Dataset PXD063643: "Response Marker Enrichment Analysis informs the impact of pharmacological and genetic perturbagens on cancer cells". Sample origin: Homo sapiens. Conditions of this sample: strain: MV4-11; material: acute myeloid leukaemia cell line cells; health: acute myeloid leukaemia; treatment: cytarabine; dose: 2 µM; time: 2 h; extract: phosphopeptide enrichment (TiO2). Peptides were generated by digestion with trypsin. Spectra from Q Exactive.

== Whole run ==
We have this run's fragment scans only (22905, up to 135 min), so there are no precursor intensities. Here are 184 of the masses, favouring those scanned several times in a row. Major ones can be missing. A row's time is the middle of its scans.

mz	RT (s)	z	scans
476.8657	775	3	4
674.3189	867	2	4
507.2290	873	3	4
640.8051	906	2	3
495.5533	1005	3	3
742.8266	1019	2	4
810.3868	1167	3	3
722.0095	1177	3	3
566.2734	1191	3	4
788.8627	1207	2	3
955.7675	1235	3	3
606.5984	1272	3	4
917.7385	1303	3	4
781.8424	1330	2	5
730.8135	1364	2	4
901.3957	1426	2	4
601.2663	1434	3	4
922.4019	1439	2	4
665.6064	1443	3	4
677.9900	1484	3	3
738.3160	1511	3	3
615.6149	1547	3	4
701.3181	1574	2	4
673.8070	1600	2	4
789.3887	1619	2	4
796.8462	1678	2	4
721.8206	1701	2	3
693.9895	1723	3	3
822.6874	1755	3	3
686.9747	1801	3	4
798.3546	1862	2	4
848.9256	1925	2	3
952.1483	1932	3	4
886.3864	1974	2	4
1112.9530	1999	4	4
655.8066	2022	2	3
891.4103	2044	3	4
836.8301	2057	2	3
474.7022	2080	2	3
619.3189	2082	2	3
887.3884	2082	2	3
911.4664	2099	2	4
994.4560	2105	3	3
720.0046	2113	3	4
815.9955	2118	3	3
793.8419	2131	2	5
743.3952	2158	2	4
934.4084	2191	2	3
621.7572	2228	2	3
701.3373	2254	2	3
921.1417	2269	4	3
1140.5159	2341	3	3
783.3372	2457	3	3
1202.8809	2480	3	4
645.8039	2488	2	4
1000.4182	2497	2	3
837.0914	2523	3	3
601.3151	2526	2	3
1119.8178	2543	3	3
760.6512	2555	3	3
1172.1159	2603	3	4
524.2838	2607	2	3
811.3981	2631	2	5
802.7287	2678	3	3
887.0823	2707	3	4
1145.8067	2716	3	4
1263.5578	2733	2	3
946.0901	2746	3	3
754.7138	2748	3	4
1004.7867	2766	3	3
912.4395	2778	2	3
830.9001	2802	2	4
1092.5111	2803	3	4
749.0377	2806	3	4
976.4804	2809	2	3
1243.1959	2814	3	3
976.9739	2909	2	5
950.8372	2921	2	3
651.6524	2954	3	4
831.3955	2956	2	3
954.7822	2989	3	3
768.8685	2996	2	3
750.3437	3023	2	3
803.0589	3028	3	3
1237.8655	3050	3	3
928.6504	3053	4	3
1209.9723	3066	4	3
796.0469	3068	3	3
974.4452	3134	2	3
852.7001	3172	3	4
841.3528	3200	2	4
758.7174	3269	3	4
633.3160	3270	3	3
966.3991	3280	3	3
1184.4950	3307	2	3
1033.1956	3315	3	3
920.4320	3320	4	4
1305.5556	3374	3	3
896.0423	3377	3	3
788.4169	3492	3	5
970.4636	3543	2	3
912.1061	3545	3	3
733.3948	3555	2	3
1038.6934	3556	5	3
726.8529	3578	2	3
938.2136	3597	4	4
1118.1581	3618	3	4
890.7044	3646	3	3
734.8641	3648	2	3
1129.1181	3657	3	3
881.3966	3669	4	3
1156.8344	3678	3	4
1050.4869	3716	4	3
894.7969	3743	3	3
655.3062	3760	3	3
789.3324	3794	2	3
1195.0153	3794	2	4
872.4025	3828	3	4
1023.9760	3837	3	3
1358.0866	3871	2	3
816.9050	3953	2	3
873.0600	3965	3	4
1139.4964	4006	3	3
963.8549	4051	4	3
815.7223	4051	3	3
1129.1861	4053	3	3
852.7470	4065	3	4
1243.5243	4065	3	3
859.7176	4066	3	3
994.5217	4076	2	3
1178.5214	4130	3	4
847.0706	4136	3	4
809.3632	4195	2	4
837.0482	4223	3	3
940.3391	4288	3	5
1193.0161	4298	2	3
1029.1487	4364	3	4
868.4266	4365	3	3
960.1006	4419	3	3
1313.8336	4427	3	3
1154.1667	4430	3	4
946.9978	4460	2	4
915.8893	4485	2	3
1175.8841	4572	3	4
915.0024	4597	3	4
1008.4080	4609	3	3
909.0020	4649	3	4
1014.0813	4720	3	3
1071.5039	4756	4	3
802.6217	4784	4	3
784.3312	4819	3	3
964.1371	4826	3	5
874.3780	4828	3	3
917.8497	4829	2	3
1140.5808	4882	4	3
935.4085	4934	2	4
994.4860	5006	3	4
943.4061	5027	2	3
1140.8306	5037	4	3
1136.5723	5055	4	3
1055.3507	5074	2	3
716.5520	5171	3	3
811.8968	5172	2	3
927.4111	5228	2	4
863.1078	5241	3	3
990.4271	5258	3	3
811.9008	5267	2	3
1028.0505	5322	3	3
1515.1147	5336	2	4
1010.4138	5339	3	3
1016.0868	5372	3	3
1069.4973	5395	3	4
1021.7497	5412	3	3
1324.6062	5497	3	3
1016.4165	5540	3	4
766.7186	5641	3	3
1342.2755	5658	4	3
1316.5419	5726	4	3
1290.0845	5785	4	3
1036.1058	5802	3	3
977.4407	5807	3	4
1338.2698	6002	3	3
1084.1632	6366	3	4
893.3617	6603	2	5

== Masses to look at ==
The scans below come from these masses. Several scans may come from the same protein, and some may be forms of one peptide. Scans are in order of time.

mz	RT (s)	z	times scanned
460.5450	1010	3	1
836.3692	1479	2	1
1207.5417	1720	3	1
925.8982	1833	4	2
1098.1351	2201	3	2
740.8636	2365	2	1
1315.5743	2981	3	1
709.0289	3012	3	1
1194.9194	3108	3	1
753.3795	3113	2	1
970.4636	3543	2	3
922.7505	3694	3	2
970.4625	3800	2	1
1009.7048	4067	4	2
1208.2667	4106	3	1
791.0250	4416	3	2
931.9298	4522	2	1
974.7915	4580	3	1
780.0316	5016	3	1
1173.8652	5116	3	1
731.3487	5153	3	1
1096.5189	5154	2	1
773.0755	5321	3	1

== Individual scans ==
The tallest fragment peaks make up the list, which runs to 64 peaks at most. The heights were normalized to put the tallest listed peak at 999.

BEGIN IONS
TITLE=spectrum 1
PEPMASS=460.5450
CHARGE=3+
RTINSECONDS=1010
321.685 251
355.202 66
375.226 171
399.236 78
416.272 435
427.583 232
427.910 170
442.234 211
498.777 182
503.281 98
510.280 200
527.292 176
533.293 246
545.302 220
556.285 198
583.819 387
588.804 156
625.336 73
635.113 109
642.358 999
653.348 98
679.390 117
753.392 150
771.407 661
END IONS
Fragment annotation: 545.302 -> y4 | 642.358 -> y5 | 321.685 -> y5++ | 771.407 -> y6 | 498.777 -> y8++ | 399.236 -> y3-NH3 | 527.292 -> y4-H2O | 625.336 -> y5-NH3 | 753.392 -> y6-H2O | 533.293 -> y9-H3PO4++
Top candidate: SES(ph)PKEPEQLR
Chance of being right: 95%

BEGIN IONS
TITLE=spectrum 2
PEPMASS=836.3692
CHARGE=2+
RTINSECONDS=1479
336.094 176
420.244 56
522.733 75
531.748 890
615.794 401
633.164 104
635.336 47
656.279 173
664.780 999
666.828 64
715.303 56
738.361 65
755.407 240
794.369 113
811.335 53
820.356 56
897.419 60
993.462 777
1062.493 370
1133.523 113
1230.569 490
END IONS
Fragment annotation: 420.244 -> y4 | 635.336 -> y6 | 993.462 -> y9 | 664.780 -> y12++ | 715.303 -> y13++ | 1062.493 -> y10-H3PO4 | 531.748 -> y10-H3PO4++ | 1133.523 -> y11-H3PO4 | 1230.569 -> y12-H3PO4 | 615.794 -> y12-H3PO4++ | 336.094 -> int(PAS(ph))
Top candidate: ELTPAS(ph)PTC(cam)TNSVSK
Chance of being right: 99%

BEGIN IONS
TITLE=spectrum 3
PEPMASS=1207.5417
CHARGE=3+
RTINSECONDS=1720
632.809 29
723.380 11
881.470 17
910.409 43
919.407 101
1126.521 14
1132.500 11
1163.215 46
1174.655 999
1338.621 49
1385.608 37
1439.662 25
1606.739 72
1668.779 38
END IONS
Fragment annotation: 723.380 -> y6 | 881.470 -> y8 | 1385.608 -> y13 | 919.407 -> y17++ | 1338.621 -> y26++ | 1439.662 -> y28++ | 910.409 -> y17-H2O++ | 1126.521 -> b23-H3PO4++
Top candidate: KS(ph)SFNVSDVARPEAAGSPPEEGGC(cam)TEGTPAKDHR
Chance of being right: 25%
Other possibilities: KSS(ph)FNVSDVARPEAAGSPPEEGGC(cam)TEGTPAKDHR (prob. 25%); KSSFNVS(ph)DVARPEAAGSPPEEGGC(cam)TEGTPAKDHR (prob. 5%)

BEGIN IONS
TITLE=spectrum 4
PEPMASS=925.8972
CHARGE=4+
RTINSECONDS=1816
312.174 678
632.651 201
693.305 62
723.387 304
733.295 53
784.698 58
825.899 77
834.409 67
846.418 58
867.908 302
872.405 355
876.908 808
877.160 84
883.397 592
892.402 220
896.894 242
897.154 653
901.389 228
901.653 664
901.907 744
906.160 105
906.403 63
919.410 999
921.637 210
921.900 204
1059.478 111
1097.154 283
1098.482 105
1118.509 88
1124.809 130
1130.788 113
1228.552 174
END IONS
Fragment annotation: 312.174 -> y2 | 723.387 -> y6 | 693.305 -> y13++ | 919.410 -> y17++ | 883.397 -> b17-H3PO4++ | 901.389 -> parent-H3PO4++++ | 921.637 -> parent-NH3++++
Top candidate: KS(ph)SFNVSDVARPEAAGS(ph)PPEEGGC(cam)TEGTPAKDHR
Chance of being right: 15%
Other possibilities: KSSFNVS(ph)DVARPEAAGS(ph)PPEEGGC(cam)TEGTPAKDHR (prob. 15%); KSS(ph)FNVSDVARPEAAGS(ph)PPEEGGC(cam)TEGTPAKDHR (prob. 15%)

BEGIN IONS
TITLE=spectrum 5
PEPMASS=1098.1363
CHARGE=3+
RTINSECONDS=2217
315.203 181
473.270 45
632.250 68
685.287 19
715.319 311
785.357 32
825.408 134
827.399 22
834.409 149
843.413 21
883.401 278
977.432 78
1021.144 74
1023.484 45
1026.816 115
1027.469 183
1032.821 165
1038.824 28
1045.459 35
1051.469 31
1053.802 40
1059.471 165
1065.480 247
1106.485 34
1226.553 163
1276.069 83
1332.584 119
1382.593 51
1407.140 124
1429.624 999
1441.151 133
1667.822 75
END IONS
Fragment annotation: 315.203 -> y3 | 473.270 -> y5 | 977.432 -> y10 | 1106.485 -> y11 | 1332.584 -> y13 | 1429.624 -> y14 | 715.319 -> y14++ | 1226.553 -> y25-H3PO4++ | 1276.069 -> y26-H3PO4++ | 883.401 -> b17-H3PO4++ | 1065.480 -> parent-H3PO4+++
Top candidate: KS(ph)SFNVSDVARPEAAGS(ph)PPEEGGC(cam)TEGTPAK
Chance of being right: 30%
Other possibilities: KSS(ph)FNVSDVARPEAAGS(ph)PPEEGGC(cam)TEGTPAK (prob. 30%); KSSFNVS(ph)DVARPEAAGS(ph)PPEEGGC(cam)TEGTPAK (prob. 10%); KS(ph)SFNVS(ph)DVARPEAAGSPPEEGGC(cam)TEGTPAK (prob. 5%)

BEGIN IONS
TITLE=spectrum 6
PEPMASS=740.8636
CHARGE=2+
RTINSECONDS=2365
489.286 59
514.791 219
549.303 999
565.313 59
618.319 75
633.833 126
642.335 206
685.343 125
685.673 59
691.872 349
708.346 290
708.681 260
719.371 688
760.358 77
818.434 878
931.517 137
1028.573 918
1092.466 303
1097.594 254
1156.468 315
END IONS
Fragment annotation: 489.286 -> y4 | 618.319 -> y5 | 719.371 -> y6 | 818.434 -> y7 | 931.517 -> y8 | 1028.573 -> y9 | 514.791 -> y9++ | 1097.594 -> y10-H3PO4 | 549.303 -> y10-H3PO4++ | 642.335 -> y11-H3PO4++ | 565.313 -> b5-H3PO4 | 691.872 -> parent-H3PO4++
Top candidate: VWS(ph)PLVTEEGKR
Chance of being right: 99%

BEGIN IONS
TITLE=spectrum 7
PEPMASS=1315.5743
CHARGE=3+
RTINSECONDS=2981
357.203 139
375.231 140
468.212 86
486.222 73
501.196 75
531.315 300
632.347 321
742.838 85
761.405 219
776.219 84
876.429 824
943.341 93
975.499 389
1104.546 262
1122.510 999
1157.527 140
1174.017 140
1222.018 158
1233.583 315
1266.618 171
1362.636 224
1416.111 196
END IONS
Fragment annotation: none made
Top candidate: no peptide assigned

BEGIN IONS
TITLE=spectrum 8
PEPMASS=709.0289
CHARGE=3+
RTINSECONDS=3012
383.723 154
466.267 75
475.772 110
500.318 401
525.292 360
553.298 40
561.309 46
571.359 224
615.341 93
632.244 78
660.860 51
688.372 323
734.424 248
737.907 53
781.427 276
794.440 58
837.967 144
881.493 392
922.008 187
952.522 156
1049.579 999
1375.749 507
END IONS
Fragment annotation: 881.493 -> y7 | 952.522 -> y8 | 1049.579 -> y9 | 525.292 -> y9++
Top candidate: TLDC(cam)LMAASIPAVEIFM(ox)VK
Chance of being right: 60%

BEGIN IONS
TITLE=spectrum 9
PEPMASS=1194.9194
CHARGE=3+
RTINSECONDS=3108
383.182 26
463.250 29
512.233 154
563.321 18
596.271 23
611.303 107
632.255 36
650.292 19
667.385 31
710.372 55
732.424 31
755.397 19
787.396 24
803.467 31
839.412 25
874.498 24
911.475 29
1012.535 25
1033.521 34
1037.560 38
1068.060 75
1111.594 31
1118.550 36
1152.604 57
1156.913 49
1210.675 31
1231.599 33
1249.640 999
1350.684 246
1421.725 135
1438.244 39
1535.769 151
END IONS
Fragment annotation: 463.250 -> y4 | 732.424 -> y7 | 803.467 -> y8 | 874.498 -> y9 | 1037.560 -> y10 | 1249.640 -> y12 | 1350.684 -> y13 | 1421.725 -> y14 | 1535.769 -> y15 | 512.233 -> b5-H3PO4 | 611.303 -> b6-H3PO4 | 710.372 -> b7-H3PO4 | 839.412 -> b8-H3PO4
Top candidate: T(ph)LDAEVVEKPAKEETVVENATPDYAAGLVSTQK
Chance of being right: 85%

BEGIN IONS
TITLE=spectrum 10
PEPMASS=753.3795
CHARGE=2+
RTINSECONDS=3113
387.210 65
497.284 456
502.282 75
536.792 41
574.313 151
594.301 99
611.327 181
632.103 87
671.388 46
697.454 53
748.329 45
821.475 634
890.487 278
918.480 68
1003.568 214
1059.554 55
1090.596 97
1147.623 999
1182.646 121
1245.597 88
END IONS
Fragment annotation: 497.284 -> y4 | 611.327 -> y5 | 821.475 -> y7 | 1245.597 -> y11 | 594.301 -> y5-NH3 | 890.487 -> y8-H3PO4 | 1003.568 -> y9-H3PO4 | 502.282 -> y9-H3PO4++ | 1090.596 -> y10-H3PO4 | 1147.623 -> y11-H3PO4 | 574.313 -> y11-H3PO4++ | 387.210 -> b4-H2O
Top candidate: FIGSIS(ph)PLNPQPR
Chance of being right: 99%

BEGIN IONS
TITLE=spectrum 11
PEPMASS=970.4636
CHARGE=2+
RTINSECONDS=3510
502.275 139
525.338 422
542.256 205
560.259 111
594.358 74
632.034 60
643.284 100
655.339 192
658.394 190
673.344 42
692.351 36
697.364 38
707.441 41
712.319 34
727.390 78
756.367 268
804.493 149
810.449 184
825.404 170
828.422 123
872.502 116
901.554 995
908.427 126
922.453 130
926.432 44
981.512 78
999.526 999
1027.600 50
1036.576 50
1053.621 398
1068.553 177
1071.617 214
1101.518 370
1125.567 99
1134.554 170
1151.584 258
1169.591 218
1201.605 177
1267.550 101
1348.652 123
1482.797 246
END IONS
Fragment annotation: 525.338 -> y5 | 692.351 -> y6 | 999.526 -> y9 | 1267.550 -> y11 | 560.259 -> b7 | 673.344 -> b8 | 594.358 -> y6-H3PO4 | 707.441 -> y7-H3PO4 | 804.493 -> y8-H3PO4 | 901.554 -> y9-H3PO4 | 981.512 -> y9-H2O | 1068.553 -> y10-H3PO4 | 1169.591 -> y11-H3PO4 | 926.432 -> y18-NH3++ | 542.256 -> b7-H2O | 655.339 -> b8-H2O | 643.284 -> int(PPLS(ph)PA)
Top candidate: ALSSGGSITS(ph)PPLS(ph)PALPK
Chance of being right: 85%

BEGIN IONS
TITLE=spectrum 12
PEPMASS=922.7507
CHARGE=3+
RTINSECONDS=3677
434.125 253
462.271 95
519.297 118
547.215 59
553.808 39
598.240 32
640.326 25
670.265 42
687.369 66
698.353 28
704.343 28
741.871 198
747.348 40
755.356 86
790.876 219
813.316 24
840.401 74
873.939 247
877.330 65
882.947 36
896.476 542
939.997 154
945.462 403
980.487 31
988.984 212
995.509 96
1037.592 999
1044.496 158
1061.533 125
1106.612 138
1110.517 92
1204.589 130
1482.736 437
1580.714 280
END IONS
Fragment annotation: 462.271 -> y4 | 687.369 -> y6 | 1037.592 -> y9 | 519.297 -> y9++ | 1204.589 -> y10 | 747.348 -> y13++ | 1580.714 -> y14 | 840.401 -> y15++ | 945.462 -> y17++ | 988.984 -> y18++ | 1110.517 -> y20++ | 434.125 -> b3 | 547.215 -> b4 | 877.330 -> b7 | 1106.612 -> y10-H3PO4 | 553.808 -> y10-H3PO4++ | 698.353 -> y13-H3PO4++ | 1482.736 -> y14-H3PO4 | 741.871 -> y14-H3PO4++ | 896.476 -> y17-H3PO4++ | 939.997 -> y18-H3PO4++ | 1044.496 -> y19-NH3++ | 1061.533 -> y20-H3PO4++ | 598.240 -> b5-CH4SO
Top candidate: (ac)-M(ox)EDLDQSPLVSSSDS(ph)PPRPQPAFK
Chance of being right: 90%

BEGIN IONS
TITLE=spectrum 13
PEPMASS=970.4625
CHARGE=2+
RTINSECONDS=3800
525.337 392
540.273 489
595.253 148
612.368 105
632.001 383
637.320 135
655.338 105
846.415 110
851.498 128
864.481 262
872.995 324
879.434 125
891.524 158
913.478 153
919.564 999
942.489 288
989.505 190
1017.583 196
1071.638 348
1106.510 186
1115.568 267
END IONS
Fragment annotation: 525.337 -> y5 | 612.368 -> y6 | 919.564 -> y9 | 655.338 -> b8-H3PO4
Top candidate: ALSSGGS(ph)ITS(ph)PPLSPALPK
Chance of being right: 20%
Other possibilities: ALS(ph)SGGSITS(ph)PPLSPALPK (prob. 15%); ALSS(ph)GGSITS(ph)PPLSPALPK (prob. 10%); ALSSGGSIT(ph)S(ph)PPLSPALPK (prob. 5%)

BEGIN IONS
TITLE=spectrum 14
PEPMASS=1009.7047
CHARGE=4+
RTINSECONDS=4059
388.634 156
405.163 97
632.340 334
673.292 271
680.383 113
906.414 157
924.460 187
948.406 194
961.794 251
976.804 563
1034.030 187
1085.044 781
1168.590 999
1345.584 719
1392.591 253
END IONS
Fragment annotation: none made
Top candidate: no confident match

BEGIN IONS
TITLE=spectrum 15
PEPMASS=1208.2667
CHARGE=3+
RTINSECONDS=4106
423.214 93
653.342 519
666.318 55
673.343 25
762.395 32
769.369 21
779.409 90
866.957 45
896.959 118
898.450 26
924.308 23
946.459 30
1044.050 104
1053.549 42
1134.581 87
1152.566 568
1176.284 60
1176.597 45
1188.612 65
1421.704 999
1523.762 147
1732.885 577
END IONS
Fragment annotation: 653.342 -> y5 | 1152.566 -> y10 | 1421.704 -> y13 | 1732.885 -> y16 | 866.957 -> y16++ | 666.318 -> b6 | 779.409 -> b7 | 673.343 -> b12++ | 896.959 -> b17-H3PO4++ | 1176.597 -> b22-H2O++
Top candidate: ESQLAHIKDEPPPLS(ph)PAPLTPATPSSLDPFFSR
Chance of being right: 60%

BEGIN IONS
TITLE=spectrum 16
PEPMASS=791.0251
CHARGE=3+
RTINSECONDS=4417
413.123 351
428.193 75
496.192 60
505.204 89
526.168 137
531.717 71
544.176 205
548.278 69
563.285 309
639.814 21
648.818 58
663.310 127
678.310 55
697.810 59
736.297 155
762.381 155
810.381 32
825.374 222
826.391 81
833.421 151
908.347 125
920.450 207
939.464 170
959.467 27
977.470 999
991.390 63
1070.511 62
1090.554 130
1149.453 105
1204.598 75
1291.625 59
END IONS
Fragment annotation: 548.278 -> y4 | 663.310 -> y5 | 762.381 -> y6 | 833.421 -> y7 | 920.450 -> y8 | 977.470 -> y9 | 1090.554 -> y10 | 1204.598 -> y11 | 1291.625 -> y12 | 526.168 -> b4 | 736.297 -> b6 | 908.347 -> b8 | 505.204 -> b9++ | 697.810 -> b13++ | 959.467 -> y9-H2O | 428.193 -> b4-H3PO4 | 810.381 -> b8-H3PO4 | 991.390 -> b9-H2O | 496.192 -> b9-H2O++ | 531.717 -> b10-H2O++ | 1149.453 -> b11-H2O | 648.818 -> b13-H3PO4++
Top candidate: RS(ph)SDPLGDTASNLGSAVDELMR
Chance of being right: 60%
Other possibilities: RSS(ph)DPLGDTASNLGSAVDELMR (prob. 35%)

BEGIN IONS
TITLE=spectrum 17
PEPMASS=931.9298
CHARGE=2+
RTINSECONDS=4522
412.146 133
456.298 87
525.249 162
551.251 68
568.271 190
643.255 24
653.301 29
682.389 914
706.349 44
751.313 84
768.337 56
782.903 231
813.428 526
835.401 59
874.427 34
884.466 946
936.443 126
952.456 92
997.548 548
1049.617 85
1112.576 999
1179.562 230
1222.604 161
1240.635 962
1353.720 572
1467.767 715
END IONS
Fragment annotation: 456.298 -> y4 | 682.389 -> y6 | 813.428 -> y7 | 884.466 -> y8 | 997.548 -> y9 | 1112.576 -> y10 | 1240.635 -> y11 | 1353.720 -> y12 | 1467.767 -> y13 | 782.903 -> y14++ | 525.249 -> b5-H3PO4 | 653.301 -> b6-H3PO4 | 768.337 -> b7-H3PO4 | 952.456 -> b9-H3PO4 | 568.271 -> int(PNLQD)
Top candidate: S(ph)MPNLQDIAMPELAPR
Chance of being right: 99%

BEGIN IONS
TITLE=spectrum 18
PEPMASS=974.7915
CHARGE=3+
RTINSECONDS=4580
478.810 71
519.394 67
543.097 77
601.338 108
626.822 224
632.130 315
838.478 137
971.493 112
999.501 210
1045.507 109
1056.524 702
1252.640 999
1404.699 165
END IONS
Fragment annotation: 601.338 -> y5 | 999.501 -> y8 | 1056.524 -> y9 | 1252.640 -> y11 | 626.822 -> y11++ | 838.478 -> b8-H3PO4
Top candidate: (ac)-ALVTVSRS(ph)PPGSGAST(ph)PVGPWDQAVQR
Chance of being right: 15%
Other possibilities: (ac)-ALVTVSRS(ph)PPGS(ph)GASTPVGPWDQAVQR (prob. 10%); (ac)-ALVTVSRS(ph)PPGSGAS(ph)TPVGPWDQAVQR (prob. 10%)

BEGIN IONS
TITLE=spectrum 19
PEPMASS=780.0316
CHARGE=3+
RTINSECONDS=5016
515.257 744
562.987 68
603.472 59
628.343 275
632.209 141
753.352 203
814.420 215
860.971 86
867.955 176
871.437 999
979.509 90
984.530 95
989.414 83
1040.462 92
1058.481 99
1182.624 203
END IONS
Fragment annotation: 515.257 -> y4 | 628.343 -> y5 | 814.420 -> y6 | 871.437 -> y7 | 984.530 -> y8 | 1182.624 -> y10 | 1058.481 -> b11-H3PO4
Top candidate: GDLS(ph)PSSLTSMPTLGWLPENR
Chance of being right: 45%
Other possibilities: GDLSPSSLTS(ph)MPTLGWLPENR (prob. 15%); GDLSPS(ph)SLTSMPTLGWLPENR (prob. 10%); GDLSPSS(ph)LTSMPTLGWLPENR (prob. 10%)

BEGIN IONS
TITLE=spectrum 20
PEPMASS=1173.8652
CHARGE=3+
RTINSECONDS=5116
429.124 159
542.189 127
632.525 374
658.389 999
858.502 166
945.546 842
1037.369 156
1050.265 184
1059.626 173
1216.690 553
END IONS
Fragment annotation: 658.389 -> y6 | 858.502 -> y8 | 945.546 -> y9 | 1216.690 -> y12 | 429.124 -> b4-H2O
Top candidate: SDDELLDDFFHDQSTATS(ph)QAGTLSSIPTALTR
Chance of being right: 20%
Other possibilities: S(ph)DDELLDDFFHDQSTATSQAGTLSSIPTALTR (prob. 15%); SDDELLDDFFHDQS(ph)TATSQAGTLSSIPTALTR (prob. 10%); SDDELLDDFFHDQSTAT(ph)SQAGTLSSIPTALTR (prob. 10%)

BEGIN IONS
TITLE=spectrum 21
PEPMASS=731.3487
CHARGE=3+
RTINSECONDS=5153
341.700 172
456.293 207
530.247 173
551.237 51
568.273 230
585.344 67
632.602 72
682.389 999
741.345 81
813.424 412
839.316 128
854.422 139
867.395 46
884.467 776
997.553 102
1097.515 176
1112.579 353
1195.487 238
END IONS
Against scan 17, the neutral mass is about 329.18 Da heavier. Recurring here: that scan's y4, y6, y7, y8, y9 and y10.
Fragment annotation: 456.293 -> y4 | 585.344 -> y5 | 682.389 -> y6 | 341.700 -> y6++ | 813.424 -> y7 | 884.467 -> y8 | 997.553 -> y9 | 1112.579 -> y10 | 839.316 -> b7 | 1195.487 -> b10 | 530.247 -> b5-H3PO4 | 741.345 -> b7-H3PO4 | 854.422 -> b8-H3PO4 | 1097.515 -> b10-H3PO4 | 568.273 -> int(PNLQD)
Top candidate: MVVS(ph)MPNLQDIAMPELAPR
Chance of being right: 99%

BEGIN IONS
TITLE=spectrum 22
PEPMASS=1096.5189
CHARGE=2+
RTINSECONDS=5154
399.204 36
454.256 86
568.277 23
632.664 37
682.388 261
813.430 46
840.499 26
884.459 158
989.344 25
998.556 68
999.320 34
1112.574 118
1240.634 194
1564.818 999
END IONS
The same neutral mass as scan 21, in a different charge state and at about the same time. The peaks in common include that scan's y6, y7, y8 and y10.
Fragment annotation: 682.388 -> y6 | 813.430 -> y7 | 884.459 -> y8 | 1112.574 -> y10 | 1240.634 -> y11 | 1564.818 -> y14 | 399.204 -> b4-H3PO4
Top candidate: MVVS(ph)MPNLQDIAMPELAPR
Chance of being right: 90%

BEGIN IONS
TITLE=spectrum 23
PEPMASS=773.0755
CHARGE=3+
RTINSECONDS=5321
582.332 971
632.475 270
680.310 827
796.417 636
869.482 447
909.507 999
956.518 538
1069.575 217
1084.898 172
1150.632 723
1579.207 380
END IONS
Fragment annotation: 680.310 -> y5 | 796.417 -> b9 | 909.507 -> b10 | 1150.632 -> b12 | 582.332 -> y5-H3PO4 | 869.482 -> y8-H3PO4 | 956.518 -> y9-H3PO4
Top candidate: LLGPSAAADILQLSSSLPLQS(ph)R
Chance of being right: 90%

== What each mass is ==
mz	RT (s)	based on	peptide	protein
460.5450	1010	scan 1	SES(ph)PKEPEQLR	HNRNPA1 (or a close relative)
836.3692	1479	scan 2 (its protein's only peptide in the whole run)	ELTPAS(ph)PTC(cam)TNSVSK	ERCC5 (rests on one peptide)
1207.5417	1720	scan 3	KS(ph)SFNVSDVARPEAAGSPPEEGGC(cam)TEGTPAKDHR (only a guess)	ARHGAP45, if the peptide is right
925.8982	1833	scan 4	KS(ph)SFNVSDVARPEAAGS(ph)PPEEGGC(cam)TEGTPAKDHR (only a guess)	ARHGAP45, if the peptide is right
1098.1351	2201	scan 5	KS(ph)SFNVSDVARPEAAGS(ph)PPEEGGC(cam)TEGTPAK (only a guess)	ARHGAP45, if the peptide is right
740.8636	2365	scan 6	VWS(ph)PLVTEEGKR	PDLIM1
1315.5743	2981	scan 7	unlabelled	-
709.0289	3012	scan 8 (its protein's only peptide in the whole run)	TLDC(cam)LMAASIPAVEIFM(ox)VK (uncertain)	FZD10, if the peptide is right (rests on one peptide)
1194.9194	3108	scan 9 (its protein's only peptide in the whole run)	T(ph)LDAEVVEKPAKEETVVENATPDYAAGLVSTQK	NELFA (rests on one peptide)
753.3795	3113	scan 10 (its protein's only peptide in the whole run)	FIGSIS(ph)PLNPQPR	AKNA (rests on one peptide)
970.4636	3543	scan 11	ALSSGGSITS(ph)PPLS(ph)PALPK	GIGYF2
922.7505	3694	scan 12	(ac)-M(ox)EDLDQSPLVSSSDS(ph)PPRPQPAFK	RTN4
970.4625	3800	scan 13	ALSSGGS(ph)ITS(ph)PPLSPALPK (only a guess)	GIGYF2, if the peptide is right
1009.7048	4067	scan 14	unlabelled	-
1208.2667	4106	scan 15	ESQLAHIKDEPPPLS(ph)PAPLTPATPSSLDPFFSR (uncertain)	HUWE1, if the peptide is right
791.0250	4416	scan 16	RS(ph)SDPLGDTASNLGSAVDELMR (site uncertain)	HUWE1
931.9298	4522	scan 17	S(ph)MPNLQDIAMPELAPR	DENND3
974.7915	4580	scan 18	(ac)-ALVTVSRS(ph)PPGSGAST(ph)PVGPWDQAVQR (only a guess)	SSH3, if the peptide is right
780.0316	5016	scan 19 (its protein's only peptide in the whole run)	GDLS(ph)PSSLTSMPTLGWLPENR (site uncertain)	AKNA (rests on one peptide)
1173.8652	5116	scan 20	SDDELLDDFFHDQSTATS(ph)QAGTLSSIPTALTR (only a guess)	HUWE1, if the peptide is right
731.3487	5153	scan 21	MVVS(ph)MPNLQDIAMPELAPR	DENND3
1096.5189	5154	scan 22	MVVS(ph)MPNLQDIAMPELAPR	DENND3
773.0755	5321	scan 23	LLGPSAAADILQLSSSLPLQS(ph)R	HUWE1

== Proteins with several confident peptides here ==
- Scans 10 and 19: 2 peptides of Microtubule organization protein AKNA (AKNA, Q7Z591). These scans cover residues 311-323 and 531-551 of its 1439 residues.
- Scans 16 and 23: 2 peptides of E3 ubiquitin-protein ligase HUWE1 (HUWE1, Q7Z6Z7). These scans cover residues 647-668 and 2580-2601 of its 4374 residues. Scans 15 and 20 may belong here too.
- Scans 17, 21 and 22: 2 peptides of DENN domain-containing protein 3 (DENND3, A2RUS2). These scans cover residues 469-487 of its 1198 residues.